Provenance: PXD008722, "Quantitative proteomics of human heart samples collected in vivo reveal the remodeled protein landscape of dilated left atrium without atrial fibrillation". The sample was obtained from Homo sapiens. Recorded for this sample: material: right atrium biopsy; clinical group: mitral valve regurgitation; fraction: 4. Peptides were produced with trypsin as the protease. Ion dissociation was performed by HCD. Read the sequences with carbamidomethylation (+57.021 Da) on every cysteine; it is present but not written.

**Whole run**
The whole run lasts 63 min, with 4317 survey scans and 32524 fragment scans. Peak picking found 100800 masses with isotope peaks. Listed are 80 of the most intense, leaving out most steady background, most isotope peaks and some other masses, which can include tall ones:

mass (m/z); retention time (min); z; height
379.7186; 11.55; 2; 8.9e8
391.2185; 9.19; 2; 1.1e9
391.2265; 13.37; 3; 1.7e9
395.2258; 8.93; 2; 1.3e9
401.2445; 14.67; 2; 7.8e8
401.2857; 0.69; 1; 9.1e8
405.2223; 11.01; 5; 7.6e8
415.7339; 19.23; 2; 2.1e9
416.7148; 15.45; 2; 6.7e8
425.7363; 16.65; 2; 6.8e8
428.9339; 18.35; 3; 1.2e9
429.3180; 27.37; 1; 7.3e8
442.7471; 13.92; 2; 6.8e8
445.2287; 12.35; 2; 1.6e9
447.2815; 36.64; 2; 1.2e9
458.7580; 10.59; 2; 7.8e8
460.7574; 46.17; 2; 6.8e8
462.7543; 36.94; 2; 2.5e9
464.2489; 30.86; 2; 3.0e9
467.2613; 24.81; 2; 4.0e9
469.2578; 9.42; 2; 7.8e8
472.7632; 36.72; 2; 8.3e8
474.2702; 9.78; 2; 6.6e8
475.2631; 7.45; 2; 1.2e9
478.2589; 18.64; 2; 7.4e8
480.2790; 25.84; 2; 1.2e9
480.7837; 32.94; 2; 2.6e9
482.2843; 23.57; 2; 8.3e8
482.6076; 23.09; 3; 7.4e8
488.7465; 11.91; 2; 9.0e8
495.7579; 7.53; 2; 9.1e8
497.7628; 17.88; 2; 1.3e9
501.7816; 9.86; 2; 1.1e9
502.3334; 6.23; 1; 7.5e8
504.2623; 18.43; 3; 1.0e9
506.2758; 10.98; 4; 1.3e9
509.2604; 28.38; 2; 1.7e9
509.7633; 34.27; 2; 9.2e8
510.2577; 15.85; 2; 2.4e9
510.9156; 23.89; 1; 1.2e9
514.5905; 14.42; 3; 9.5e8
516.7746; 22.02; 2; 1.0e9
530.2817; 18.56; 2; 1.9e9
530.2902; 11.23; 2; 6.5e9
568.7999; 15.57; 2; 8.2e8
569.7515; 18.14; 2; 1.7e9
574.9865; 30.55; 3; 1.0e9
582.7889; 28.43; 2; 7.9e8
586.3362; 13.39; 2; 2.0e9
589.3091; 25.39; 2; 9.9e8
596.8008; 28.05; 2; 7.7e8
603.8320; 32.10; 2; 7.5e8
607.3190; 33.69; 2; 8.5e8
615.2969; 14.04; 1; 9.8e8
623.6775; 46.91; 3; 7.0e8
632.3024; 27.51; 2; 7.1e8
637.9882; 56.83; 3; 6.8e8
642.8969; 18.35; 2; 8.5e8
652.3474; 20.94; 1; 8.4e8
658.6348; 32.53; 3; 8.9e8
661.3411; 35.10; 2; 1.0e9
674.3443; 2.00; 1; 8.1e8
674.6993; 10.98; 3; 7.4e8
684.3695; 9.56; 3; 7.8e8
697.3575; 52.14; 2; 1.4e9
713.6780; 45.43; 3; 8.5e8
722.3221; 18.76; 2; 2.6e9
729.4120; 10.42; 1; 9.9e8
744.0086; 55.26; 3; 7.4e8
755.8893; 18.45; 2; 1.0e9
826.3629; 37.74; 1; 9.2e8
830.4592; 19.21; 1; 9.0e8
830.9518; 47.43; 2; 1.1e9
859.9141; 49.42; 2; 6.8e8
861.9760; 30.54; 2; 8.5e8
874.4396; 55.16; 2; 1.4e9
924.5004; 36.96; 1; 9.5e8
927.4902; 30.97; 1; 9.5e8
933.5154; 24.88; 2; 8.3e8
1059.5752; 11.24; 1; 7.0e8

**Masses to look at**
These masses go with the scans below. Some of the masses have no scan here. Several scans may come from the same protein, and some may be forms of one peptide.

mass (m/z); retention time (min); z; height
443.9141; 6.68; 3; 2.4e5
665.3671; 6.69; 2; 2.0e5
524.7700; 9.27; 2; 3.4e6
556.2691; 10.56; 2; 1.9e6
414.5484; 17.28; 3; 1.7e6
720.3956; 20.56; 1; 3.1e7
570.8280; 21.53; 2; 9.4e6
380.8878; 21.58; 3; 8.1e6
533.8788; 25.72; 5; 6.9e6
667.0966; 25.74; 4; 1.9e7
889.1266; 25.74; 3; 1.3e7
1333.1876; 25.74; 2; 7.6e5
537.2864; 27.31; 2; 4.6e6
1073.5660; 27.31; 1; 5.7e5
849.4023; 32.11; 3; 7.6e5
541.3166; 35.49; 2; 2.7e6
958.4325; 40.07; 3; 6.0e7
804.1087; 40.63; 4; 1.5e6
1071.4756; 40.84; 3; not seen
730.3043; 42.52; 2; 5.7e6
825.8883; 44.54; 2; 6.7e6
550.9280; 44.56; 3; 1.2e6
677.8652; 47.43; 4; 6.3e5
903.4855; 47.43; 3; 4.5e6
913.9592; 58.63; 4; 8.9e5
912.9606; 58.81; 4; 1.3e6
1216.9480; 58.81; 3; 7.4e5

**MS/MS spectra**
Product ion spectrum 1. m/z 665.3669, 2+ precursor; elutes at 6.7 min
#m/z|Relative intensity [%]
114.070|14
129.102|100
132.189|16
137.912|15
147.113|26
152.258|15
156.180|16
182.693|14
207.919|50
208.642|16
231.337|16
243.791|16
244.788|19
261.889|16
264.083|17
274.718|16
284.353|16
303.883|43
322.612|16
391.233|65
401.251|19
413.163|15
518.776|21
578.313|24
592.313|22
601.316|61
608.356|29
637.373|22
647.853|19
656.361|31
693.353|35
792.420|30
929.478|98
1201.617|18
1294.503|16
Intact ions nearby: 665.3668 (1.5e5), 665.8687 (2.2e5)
Match: KSGKHVTNSPFK
Confidence: 0.99
Other candidates: none found
What each peak is: y1-18 at 129.102; y1 at 147.113; y3 at 391.233; b4 at 401.251; b10^2+ at 518.776; y5 at 592.313; y11^2+ at 601.316; b6 at 637.373; parent-18^2+ at 656.361; y6 at 693.353; y7 at 792.420; y8 at 929.478; y11 at 1201.617

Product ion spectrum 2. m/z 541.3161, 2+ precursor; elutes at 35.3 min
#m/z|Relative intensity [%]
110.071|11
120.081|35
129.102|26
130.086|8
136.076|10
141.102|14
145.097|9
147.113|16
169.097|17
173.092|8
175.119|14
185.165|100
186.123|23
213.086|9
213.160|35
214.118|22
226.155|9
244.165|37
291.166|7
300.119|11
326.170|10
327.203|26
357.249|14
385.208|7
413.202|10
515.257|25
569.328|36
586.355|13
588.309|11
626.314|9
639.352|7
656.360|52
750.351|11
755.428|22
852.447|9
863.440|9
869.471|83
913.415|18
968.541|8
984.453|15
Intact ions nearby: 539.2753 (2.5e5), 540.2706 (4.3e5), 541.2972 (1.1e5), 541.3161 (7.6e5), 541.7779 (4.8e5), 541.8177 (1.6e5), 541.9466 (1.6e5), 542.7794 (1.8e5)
Match: LVNVSPDLPK
Confidence: 0.99
Other candidates: none found
What each peak is: y1-18 at 129.102; y1-17 at 130.086; y1 at 147.113; a2 at 185.165; int(VN-28) at 186.123; int(PD) at 213.086; b2 at 213.160; int(VN) at 214.118; y2-18 at 226.155; y2 at 244.165; int(SPD) at 300.119; int(PDL) at 326.170; b3 at 327.203; y3 at 357.249; int(SPDL) at 413.202; y5 at 569.328; y6 at 656.360; y7 at 755.428; y8-17 at 852.447; y8 at 869.471; y9 at 968.541

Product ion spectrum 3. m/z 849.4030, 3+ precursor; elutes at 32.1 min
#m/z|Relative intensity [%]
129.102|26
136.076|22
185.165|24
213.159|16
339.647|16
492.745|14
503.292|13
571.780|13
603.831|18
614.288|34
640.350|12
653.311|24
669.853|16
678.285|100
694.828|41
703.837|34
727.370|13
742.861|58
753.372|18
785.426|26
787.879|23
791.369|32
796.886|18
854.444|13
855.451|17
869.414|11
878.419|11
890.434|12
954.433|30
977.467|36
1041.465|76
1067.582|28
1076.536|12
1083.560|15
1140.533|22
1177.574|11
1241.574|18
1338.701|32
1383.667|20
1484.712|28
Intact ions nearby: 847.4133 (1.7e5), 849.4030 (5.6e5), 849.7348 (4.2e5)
Match: KANIRDNGDGTYTVSYLPDM[Oxidation]SGR
Confidence: 0.90
Other candidates: none found
What each peak is: imm(Y) at 136.076; y6^2+ at 339.647; b9^2+ at 492.745; b11^2+ at 571.780; y6-64 at 614.288; b12^2+ at 653.311; y6 at 678.285; b13-18^2+ at 694.828; b13^2+ at 703.837; y7-64 at 727.370; b14^2+ at 753.372; b15-18^2+ at 787.879; y7 at 791.369; b15^2+ at 796.886; b16-18^2+ at 869.414; b16^2+ at 878.419; y8-64 at 890.434; y8 at 954.433; y9-64 at 977.467; y9 at 1041.465; y10-64 at 1076.536; y10 at 1140.533; y11 at 1241.574

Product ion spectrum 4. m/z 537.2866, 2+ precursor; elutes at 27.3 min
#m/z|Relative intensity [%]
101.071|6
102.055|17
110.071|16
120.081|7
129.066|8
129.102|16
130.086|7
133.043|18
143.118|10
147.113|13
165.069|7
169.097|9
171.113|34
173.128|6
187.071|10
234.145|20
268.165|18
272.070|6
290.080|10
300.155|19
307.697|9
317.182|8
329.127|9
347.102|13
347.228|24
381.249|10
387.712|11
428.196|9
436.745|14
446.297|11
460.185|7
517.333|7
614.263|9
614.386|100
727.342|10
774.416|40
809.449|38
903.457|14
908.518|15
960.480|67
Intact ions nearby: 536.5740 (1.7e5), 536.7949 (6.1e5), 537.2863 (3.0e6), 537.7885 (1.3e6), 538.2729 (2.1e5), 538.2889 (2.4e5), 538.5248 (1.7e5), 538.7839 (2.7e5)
Match: LGECPAVLSK
Confidence: 0.99
Other candidates: none found
What each peak is: imm(E) at 102.055; y1-18 at 129.102; y1-17 at 130.086; imm(C(cam)) at 133.043; a2 at 143.118; y1 at 147.113; int(PA) at 169.097; b2 at 171.113; int(GE) at 187.071; y2 at 234.145; int(PAV) at 268.165; int(EC-18) at 272.070; int(EC) at 290.080; b3 at 300.155; y6^2+ at 307.697; int(CPA) at 329.127; int(GEC) at 347.102; y3 at 347.228; int(PAVL) at 381.249; y7^2+ at 387.712; int(CPAV) at 428.196; y4 at 446.297; b4 at 460.185; y5 at 517.333; y6 at 614.386; b7 at 727.342; y7 at 774.416; y8 at 903.457; y9 at 960.480

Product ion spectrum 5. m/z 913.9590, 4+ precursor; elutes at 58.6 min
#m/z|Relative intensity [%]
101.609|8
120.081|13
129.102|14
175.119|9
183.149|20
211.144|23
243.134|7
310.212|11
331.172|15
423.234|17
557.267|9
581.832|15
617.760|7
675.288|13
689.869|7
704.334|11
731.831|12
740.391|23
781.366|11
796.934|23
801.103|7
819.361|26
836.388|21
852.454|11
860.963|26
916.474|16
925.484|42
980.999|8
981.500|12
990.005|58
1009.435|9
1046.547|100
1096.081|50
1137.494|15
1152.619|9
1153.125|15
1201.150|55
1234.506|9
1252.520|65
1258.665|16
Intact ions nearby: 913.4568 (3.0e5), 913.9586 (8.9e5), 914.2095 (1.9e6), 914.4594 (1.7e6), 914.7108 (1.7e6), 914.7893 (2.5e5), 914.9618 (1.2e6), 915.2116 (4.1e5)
Match: SSRPEFDW[Trp->Kynurenin]QDPLVLEEQLTTDEILIRDTFR
Confidence: 0.90
Other candidates: none found
What each peak is: imm(F) at 120.081; y1 at 175.119; int(PL-28) at 183.149; int(PL) at 211.144; int(LE) at 243.134; int(PLV) at 310.212; b3 at 331.172; y3 at 423.234; b5 at 557.267; y9^2+ at 581.832; b10-18^2+ at 617.760; b11^2+ at 675.288; y11^2+ at 689.869; b6 at 704.334; b12^2+ at 731.831; y12^2+ at 740.391; b13^2+ at 781.366; y13^2+ at 796.934; y20^3+ at 801.103; b7 at 819.361; y14-17^2+ at 852.454; y14^2+ at 860.963; y15-18^2+ at 916.474; y15^2+ at 925.484; y16-18^2+ at 980.999; y16-17^2+ at 981.500; y16^2+ at 990.005; b8 at 1009.435; y17^2+ at 1046.547; y18^2+ at 1096.081; b9 at 1137.494; y19^2+ at 1152.619; y19^2+ iso1 at 1153.125; y20^2+ at 1201.150; b10-18 at 1234.506; b10 at 1252.520; y21^2+ at 1258.665

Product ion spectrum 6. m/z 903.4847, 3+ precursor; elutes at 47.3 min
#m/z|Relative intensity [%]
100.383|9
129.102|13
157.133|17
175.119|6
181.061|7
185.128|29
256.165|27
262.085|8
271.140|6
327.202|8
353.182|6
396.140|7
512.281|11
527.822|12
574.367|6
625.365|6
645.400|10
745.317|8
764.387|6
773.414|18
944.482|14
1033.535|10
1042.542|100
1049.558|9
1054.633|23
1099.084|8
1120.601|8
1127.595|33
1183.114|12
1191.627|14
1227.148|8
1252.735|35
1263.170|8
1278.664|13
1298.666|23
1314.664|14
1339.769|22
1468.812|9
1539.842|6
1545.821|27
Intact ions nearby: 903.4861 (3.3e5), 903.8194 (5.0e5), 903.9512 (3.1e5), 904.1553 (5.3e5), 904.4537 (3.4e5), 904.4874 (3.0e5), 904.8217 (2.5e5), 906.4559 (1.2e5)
Match: ALAAQGLPVSCTAESPTPQALATGIRK
Confidence: 0.99
Other candidates: none found
What each peak is: y1-18 at 129.102; a2 at 157.133; b2 at 185.128; b3 at 256.165; int(CT) at 262.085; int(AAQ) at 271.140; b4 at 327.202; b6 at 512.281; y10^2+ at 527.822; y5 at 574.367; b7 at 625.365; y6 at 645.400; y18^2+ at 944.482; y20-18^2+ at 1033.535; y20^2+ at 1042.542; y10 at 1054.633; y21^2+ at 1099.084; y22^2+ at 1127.595; y23-17^2+ at 1183.114; y23^2+ at 1191.627; y24^2+ at 1227.148; y12 at 1252.735; y13 at 1339.769; y14 at 1468.812; y15 at 1539.842

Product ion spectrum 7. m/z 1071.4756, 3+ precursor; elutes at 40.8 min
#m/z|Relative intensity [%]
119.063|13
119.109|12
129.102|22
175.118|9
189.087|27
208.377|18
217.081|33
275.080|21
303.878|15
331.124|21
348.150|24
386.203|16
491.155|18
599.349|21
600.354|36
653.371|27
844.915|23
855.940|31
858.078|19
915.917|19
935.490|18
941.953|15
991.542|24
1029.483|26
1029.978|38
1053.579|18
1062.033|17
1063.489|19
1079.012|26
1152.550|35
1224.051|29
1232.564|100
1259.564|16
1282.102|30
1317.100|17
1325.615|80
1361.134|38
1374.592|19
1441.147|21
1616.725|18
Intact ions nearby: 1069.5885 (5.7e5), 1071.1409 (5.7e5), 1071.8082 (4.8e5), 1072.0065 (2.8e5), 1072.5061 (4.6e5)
Match: SENCASVCFVNLDVNKDECSTEHLQQK picked at isotope +1
Confidence: 0.99
Other candidates: none found
What each peak is: y1-18 at 129.102; a2 at 189.087; b2 at 217.081; int(NC) at 275.080; b3 at 331.124; y3-17 at 386.203; b4 at 491.155; y5 at 653.371; y15^2+ at 915.917; y17^2+ at 1029.483; y17^2+ iso1 at 1029.978; y18^2+ at 1079.012; y19^2+ at 1152.550; y20-17^2+ at 1224.051; y20^2+ at 1232.564; y10 at 1259.564; y21^2+ at 1282.102; y22-17^2+ at 1317.100; y22^2+ at 1325.615; y23^2+ at 1361.134; y11 at 1374.592; y24^2+ at 1441.147; y13 at 1616.725

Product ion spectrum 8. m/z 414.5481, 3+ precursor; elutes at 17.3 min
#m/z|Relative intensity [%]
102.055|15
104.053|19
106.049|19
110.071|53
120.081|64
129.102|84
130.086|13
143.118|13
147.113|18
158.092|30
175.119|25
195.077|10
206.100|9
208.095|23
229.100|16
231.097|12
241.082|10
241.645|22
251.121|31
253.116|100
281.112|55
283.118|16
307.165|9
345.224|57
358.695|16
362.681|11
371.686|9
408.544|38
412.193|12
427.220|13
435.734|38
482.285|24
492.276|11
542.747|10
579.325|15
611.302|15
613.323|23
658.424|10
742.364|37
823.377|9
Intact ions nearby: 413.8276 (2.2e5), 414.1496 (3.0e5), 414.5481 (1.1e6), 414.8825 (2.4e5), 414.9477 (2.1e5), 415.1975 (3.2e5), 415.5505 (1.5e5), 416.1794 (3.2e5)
Match: EEIKEMHGLR
Confidence: 0.99
Other candidates: none found
What each peak is: a1 at 102.055; imm(M) at 104.053; imm(H) at 110.071; y1-17 at 158.092; y1 at 175.119; a2 at 231.097; b2-18 at 241.082; y4^2+ at 241.645; y5^2+ at 307.165; y3 at 345.224; y6-18^2+ at 362.681; y6^2+ at 371.686; parent-18^3+ at 408.544; y7-17^2+ at 427.220; y7^2+ at 435.734; y4 at 482.285; y8^2+ at 492.276; b5-18 at 611.302; y5 at 613.323; y6 at 742.364

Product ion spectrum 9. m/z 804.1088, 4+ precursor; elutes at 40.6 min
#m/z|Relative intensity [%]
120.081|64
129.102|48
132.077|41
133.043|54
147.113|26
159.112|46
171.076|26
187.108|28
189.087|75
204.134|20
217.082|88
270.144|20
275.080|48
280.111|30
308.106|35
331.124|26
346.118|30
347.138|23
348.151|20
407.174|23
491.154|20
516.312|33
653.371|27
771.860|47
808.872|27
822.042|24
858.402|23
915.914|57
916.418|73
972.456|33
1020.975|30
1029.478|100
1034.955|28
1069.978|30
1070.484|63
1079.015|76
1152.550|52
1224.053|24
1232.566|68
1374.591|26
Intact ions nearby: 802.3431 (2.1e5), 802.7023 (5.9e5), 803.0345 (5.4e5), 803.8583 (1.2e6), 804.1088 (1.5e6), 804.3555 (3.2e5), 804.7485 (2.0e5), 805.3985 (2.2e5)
Match: SENCASVCFVNLDVNKDECSTEHLQQK picked at isotope +2
Confidence: 0.99
Other candidates: none found
What each peak is: imm(F) at 120.081; y1-18 at 129.102; imm(C(cam)) at 133.043; y1 at 147.113; int(SV-28) at 159.112; int(SV) at 187.108; a2 at 189.087; b2 at 217.082; int(NC) at 275.080; int(CF-28) at 280.111; int(CF) at 308.106; b3 at 331.124; int(NCA) at 346.118; int(SVC) at 347.138; int(VCF) at 407.174; b4 at 491.154; y4 at 516.312; y5 at 653.371; y13^2+ at 808.872; y20^3+ at 822.042; y14^2+ at 858.402; y15^2+ at 915.914; y15^2+ iso1 at 916.418; y16^2+ at 972.456; y17-17^2+ at 1020.975; y17^2+ at 1029.478; y18^2+ at 1079.015; y19^2+ at 1152.550; y20-17^2+ at 1224.053; y20^2+ at 1232.566; y11 at 1374.591

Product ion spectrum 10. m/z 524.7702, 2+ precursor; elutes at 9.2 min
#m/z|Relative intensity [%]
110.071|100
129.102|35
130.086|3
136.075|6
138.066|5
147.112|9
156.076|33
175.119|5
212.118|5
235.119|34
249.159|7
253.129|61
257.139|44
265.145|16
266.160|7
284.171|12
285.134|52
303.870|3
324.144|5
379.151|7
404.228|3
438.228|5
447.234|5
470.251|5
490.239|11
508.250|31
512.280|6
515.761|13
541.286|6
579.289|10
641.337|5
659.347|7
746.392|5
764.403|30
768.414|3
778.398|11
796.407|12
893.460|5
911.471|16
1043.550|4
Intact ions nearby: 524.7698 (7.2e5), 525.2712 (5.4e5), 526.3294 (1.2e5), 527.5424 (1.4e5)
Match: HFGKAPGTPH
Confidence: 0.99
Other candidates: none found
What each peak is: imm(H) at 110.071; y1-18 at 138.066; y1 at 156.076; y2-18 at 235.119; y2 at 253.129; a2 at 257.139; b2 at 285.134; b3-18 at 324.144; int(FGKA) at 404.228; b9-18^2+ at 438.228; b9^2+ at 447.234; b4 at 470.251; y5-18 at 490.239; y5 at 508.250; parent-18^2+ at 515.761; b5 at 541.286; y6 at 579.289; y8-18 at 746.392; y8 at 764.403; a8 at 768.414; b8-18 at 778.398; b8 at 796.407; b9 at 893.460; y9 at 911.471

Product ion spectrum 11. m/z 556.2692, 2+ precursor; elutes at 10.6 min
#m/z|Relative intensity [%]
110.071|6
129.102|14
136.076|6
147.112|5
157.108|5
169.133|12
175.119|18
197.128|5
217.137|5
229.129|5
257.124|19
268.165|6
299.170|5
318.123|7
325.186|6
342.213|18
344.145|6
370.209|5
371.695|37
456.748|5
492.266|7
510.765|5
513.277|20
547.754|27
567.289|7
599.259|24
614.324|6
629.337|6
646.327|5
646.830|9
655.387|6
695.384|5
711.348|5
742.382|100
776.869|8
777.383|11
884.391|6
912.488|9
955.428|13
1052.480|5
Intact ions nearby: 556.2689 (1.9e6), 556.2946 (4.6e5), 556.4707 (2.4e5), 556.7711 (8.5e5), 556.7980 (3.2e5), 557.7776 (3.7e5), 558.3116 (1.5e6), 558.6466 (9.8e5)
Match: RAAVDTYCR
Confidence: 0.99
Other candidates: none found
What each peak is: imm(Y) at 136.076; y1-18 at 157.108; y1 at 175.119; y2-17 at 318.123; b5 at 513.277; parent-17^2+ at 547.754; y4 at 599.259; b6 at 614.324; b7 at 777.383; y7 at 884.391; y8 at 955.428

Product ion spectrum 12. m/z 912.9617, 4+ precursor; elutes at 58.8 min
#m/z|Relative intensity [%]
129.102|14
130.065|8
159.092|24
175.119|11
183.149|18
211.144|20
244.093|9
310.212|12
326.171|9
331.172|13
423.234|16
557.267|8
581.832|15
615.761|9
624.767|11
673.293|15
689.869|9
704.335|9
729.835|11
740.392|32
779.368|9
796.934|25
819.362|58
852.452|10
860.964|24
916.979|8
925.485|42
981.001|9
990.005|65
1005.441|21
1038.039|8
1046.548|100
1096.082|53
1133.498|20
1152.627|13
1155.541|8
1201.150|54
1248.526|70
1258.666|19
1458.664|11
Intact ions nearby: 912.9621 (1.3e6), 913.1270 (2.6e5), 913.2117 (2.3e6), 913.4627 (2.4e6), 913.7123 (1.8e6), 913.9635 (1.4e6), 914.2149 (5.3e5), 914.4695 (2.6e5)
Compared with scan 5, this peptide measures about 3.99 Da lighter. Shared peaks include scan 5's y14^2+, y15^2+, y16^2+, y17^2+, y18^2+, y19^2+, y20^2+ and y21^2+. Shifted by that mass, divided by the ion's charge: scan 5's b8 to 1005.441, b9 to 1133.498, b10 to 1248.526, b11^2+ to 673.293, b12^2+ to 729.835.
Match: SSRPEFDWQDPLVLEEQLTTDEILIRDTFR
Confidence: 0.99
Other candidates: none found
What each peak is: imm(W) at 159.092; y1 at 175.119; int(PL-28) at 183.149; int(PL) at 211.144; int(QD) at 244.093; int(PLV) at 310.212; int(DPL) at 326.171; b3 at 331.172; y3 at 423.234; b5 at 557.267; y9^2+ at 581.832; b10-18^2+ at 615.761; b10^2+ at 624.767; b11^2+ at 673.293; y11^2+ at 689.869; b6 at 704.335; b12^2+ at 729.835; y12^2+ at 740.392; b13^2+ at 779.368; y13^2+ at 796.934; b7 at 819.362; y14-17^2+ at 852.452; y14^2+ at 860.964; y15-17^2+ at 916.979; y15^2+ at 925.485; y16-18^2+ at 981.001; y16^2+ at 990.005; b8 at 1005.441; y17-17^2+ at 1038.039; y17^2+ at 1046.548; y18^2+ at 1096.082; b9 at 1133.498; y19^2+ at 1152.627; y20^2+ at 1201.150; b10 at 1248.526; y21^2+ at 1258.666; b12 at 1458.664

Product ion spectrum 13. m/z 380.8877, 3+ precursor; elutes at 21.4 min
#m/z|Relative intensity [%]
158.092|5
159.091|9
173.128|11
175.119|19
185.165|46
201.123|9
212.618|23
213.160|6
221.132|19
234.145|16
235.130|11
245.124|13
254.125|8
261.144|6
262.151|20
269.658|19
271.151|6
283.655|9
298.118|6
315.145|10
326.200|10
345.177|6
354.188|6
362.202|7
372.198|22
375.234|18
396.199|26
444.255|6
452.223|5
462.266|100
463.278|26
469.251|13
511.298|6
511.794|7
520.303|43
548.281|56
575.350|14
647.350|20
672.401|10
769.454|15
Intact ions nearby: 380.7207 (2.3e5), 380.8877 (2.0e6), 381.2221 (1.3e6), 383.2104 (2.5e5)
Match: TNRPPLSLSR
Confidence: 0.99
Other candidates: none found
What each peak is: y1-17 at 158.092; int(LS-28) at 173.128; y1 at 175.119; int(LS) at 201.123; b4^2+ at 235.130; y2-17 at 245.124; y2 at 262.151; int(NR) at 271.151; b5^2+ at 283.655; b3-18 at 354.188; b3 at 372.198; y3 at 375.234; y4-18 at 444.255; b4-17 at 452.223; y4 at 462.266; y8^2+ at 463.278; b4 at 469.251; y9-18^2+ at 511.298; y9-17^2+ at 511.794; y9^2+ at 520.303; y5 at 575.350; y6 at 672.401; y7 at 769.454

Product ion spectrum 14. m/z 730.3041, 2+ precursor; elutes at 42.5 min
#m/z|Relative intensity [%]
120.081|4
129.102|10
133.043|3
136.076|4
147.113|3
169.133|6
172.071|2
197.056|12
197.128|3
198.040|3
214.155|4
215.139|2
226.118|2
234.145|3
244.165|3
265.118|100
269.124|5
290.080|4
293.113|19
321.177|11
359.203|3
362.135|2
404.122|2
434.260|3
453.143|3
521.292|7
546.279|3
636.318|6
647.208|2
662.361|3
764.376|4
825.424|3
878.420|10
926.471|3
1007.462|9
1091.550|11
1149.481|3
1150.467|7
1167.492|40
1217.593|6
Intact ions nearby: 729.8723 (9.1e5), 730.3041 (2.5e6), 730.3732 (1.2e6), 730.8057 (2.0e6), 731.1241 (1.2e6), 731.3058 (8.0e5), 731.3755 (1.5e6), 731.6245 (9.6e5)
Match: unknown

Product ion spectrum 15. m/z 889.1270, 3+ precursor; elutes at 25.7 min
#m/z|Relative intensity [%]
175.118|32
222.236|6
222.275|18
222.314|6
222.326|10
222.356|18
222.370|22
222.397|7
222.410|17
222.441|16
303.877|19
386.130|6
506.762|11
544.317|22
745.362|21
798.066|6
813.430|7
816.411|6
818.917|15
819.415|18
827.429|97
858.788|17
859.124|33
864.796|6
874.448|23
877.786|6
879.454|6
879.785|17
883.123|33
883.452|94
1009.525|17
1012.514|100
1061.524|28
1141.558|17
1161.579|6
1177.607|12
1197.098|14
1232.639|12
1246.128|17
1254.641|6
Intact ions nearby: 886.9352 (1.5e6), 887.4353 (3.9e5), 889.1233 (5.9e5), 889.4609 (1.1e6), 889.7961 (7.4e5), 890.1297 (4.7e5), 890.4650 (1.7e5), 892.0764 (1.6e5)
Match: MTSPSRRPIPCKLEPGGGAEAQAVR
Confidence: 0.90
Other candidates: none found
What each peak is: y1 at 175.118; y11^2+ at 506.762; y5 at 544.317; b7 at 816.411; b14-17^2+ at 818.917; b14-17^2+ iso1 at 819.415; b14^2+ at 827.429; parent-18^3+ at 883.123; parent-17^3+ at 883.452; b9-17 at 1009.525; y11 at 1012.514; b20^2+ at 1061.524; y12 at 1141.558; b24^2+ at 1246.128; y13 at 1254.641

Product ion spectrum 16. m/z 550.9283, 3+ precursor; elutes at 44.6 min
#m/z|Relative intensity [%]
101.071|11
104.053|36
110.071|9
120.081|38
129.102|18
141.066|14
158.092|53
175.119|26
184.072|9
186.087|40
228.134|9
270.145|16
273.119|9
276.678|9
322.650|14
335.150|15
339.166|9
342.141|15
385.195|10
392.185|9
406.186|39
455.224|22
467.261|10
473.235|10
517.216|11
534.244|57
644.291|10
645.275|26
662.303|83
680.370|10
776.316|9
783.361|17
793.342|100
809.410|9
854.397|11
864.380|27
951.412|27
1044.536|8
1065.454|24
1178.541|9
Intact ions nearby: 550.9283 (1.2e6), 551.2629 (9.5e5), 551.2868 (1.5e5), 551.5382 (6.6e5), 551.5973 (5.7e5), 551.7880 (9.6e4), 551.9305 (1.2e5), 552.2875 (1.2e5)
Match: NASSILNSAMQQACR
Confidence: 0.99
Other candidates: none found
What each peak is: imm(Q) at 101.071; imm(M) at 104.053; a2 at 158.092; y1 at 175.119; b2 at 186.087; int(LN) at 228.134; b3 at 273.119; y2 at 335.150; b4-18 at 342.141; y3 at 406.186; b5-18 at 455.224; b5 at 473.235; y4-17 at 517.216; y4 at 534.244; y5-17 at 645.275; y5 at 662.303; y6-17 at 776.316; y6 at 793.342; y7 at 864.380; y8 at 951.412; y9 at 1065.454; y10 at 1178.541

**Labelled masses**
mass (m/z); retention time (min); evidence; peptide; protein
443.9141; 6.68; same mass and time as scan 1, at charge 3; KSGKHVTNSPFK; FLNC
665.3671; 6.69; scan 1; KSGKHVTNSPFK; FLNC
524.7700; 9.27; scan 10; HFGKAPGTPH; RPL18
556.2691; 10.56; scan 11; RAAVDTYCR; HLA-DRB5 (or a close relative)
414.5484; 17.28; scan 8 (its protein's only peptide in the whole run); EEIKEMHGLR; BOLA3 (rests on one peptide)
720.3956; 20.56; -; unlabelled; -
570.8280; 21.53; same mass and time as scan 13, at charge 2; TNRPPLSLSR; RPL18
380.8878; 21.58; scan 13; TNRPPLSLSR; RPL18
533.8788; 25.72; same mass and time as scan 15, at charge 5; MTSPSRRPIPCKLEPGGGAEAQAVR; FLNC
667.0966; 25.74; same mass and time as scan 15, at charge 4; MTSPSRRPIPCKLEPGGGAEAQAVR; FLNC
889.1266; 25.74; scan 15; MTSPSRRPIPCKLEPGGGAEAQAVR; FLNC
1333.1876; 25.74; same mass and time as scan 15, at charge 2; MTSPSRRPIPCKLEPGGGAEAQAVR; FLNC
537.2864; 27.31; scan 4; LGECPAVLSK; SPHKAP
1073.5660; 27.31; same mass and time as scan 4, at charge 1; LGECPAVLSK; SPHKAP
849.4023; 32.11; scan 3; KANIRDNGDGTYTVSYLPDM[Oxidation]SGR; FLNC
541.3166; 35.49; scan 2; LVNVSPDLPK; SPHKAP
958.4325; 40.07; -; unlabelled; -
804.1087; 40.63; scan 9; SENCASVCFVNLDVNKDECSTEHLQQK picked at isotope +2; SPHKAP
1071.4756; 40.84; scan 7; SENCASVCFVNLDVNKDECSTEHLQQK picked at isotope +1; SPHKAP
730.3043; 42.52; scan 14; unlabelled; -
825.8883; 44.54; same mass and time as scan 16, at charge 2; NASSILNSAMQQACR; SPHKAP
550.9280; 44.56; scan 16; NASSILNSAMQQACR; SPHKAP
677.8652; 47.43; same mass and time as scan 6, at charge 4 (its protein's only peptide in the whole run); ALAAQGLPVSCTAESPTPQALATGIRK; Mgu (rests on one peptide)
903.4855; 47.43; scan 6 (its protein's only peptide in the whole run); ALAAQGLPVSCTAESPTPQALATGIRK; Mgu (rests on one peptide)
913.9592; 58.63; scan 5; SSRPEFDW[Trp->Kynurenin]QDPLVLEEQLTTDEILIRDTFR; GCDH
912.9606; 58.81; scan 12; SSRPEFDWQDPLVLEEQLTTDEILIRDTFR; GCDH
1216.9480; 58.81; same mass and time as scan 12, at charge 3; SSRPEFDWQDPLVLEEQLTTDEILIRDTFR; GCDH

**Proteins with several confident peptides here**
- Scans 1, 3 and 15: 3 peptides of Filamin-C (FLNC, Q14315). These scans cover residues 1003-1027, 1587-1609 and 2019-2030 of its 2725 residues.
- Scans 2, 4, 7, 9 and 16: 4 peptides of A-kinase anchor protein SPHKAP (SPHKAP, Q2M3C7). These scans cover residues 77-113, 730-739 and 1155-1169 of its 1700 residues.
- Scans 10 and 13: 2 peptides of Large ribosomal subunit protein eL18 (RPL18, Q07020). These scans cover residues 56-65 and 151-160 of its 188 residues.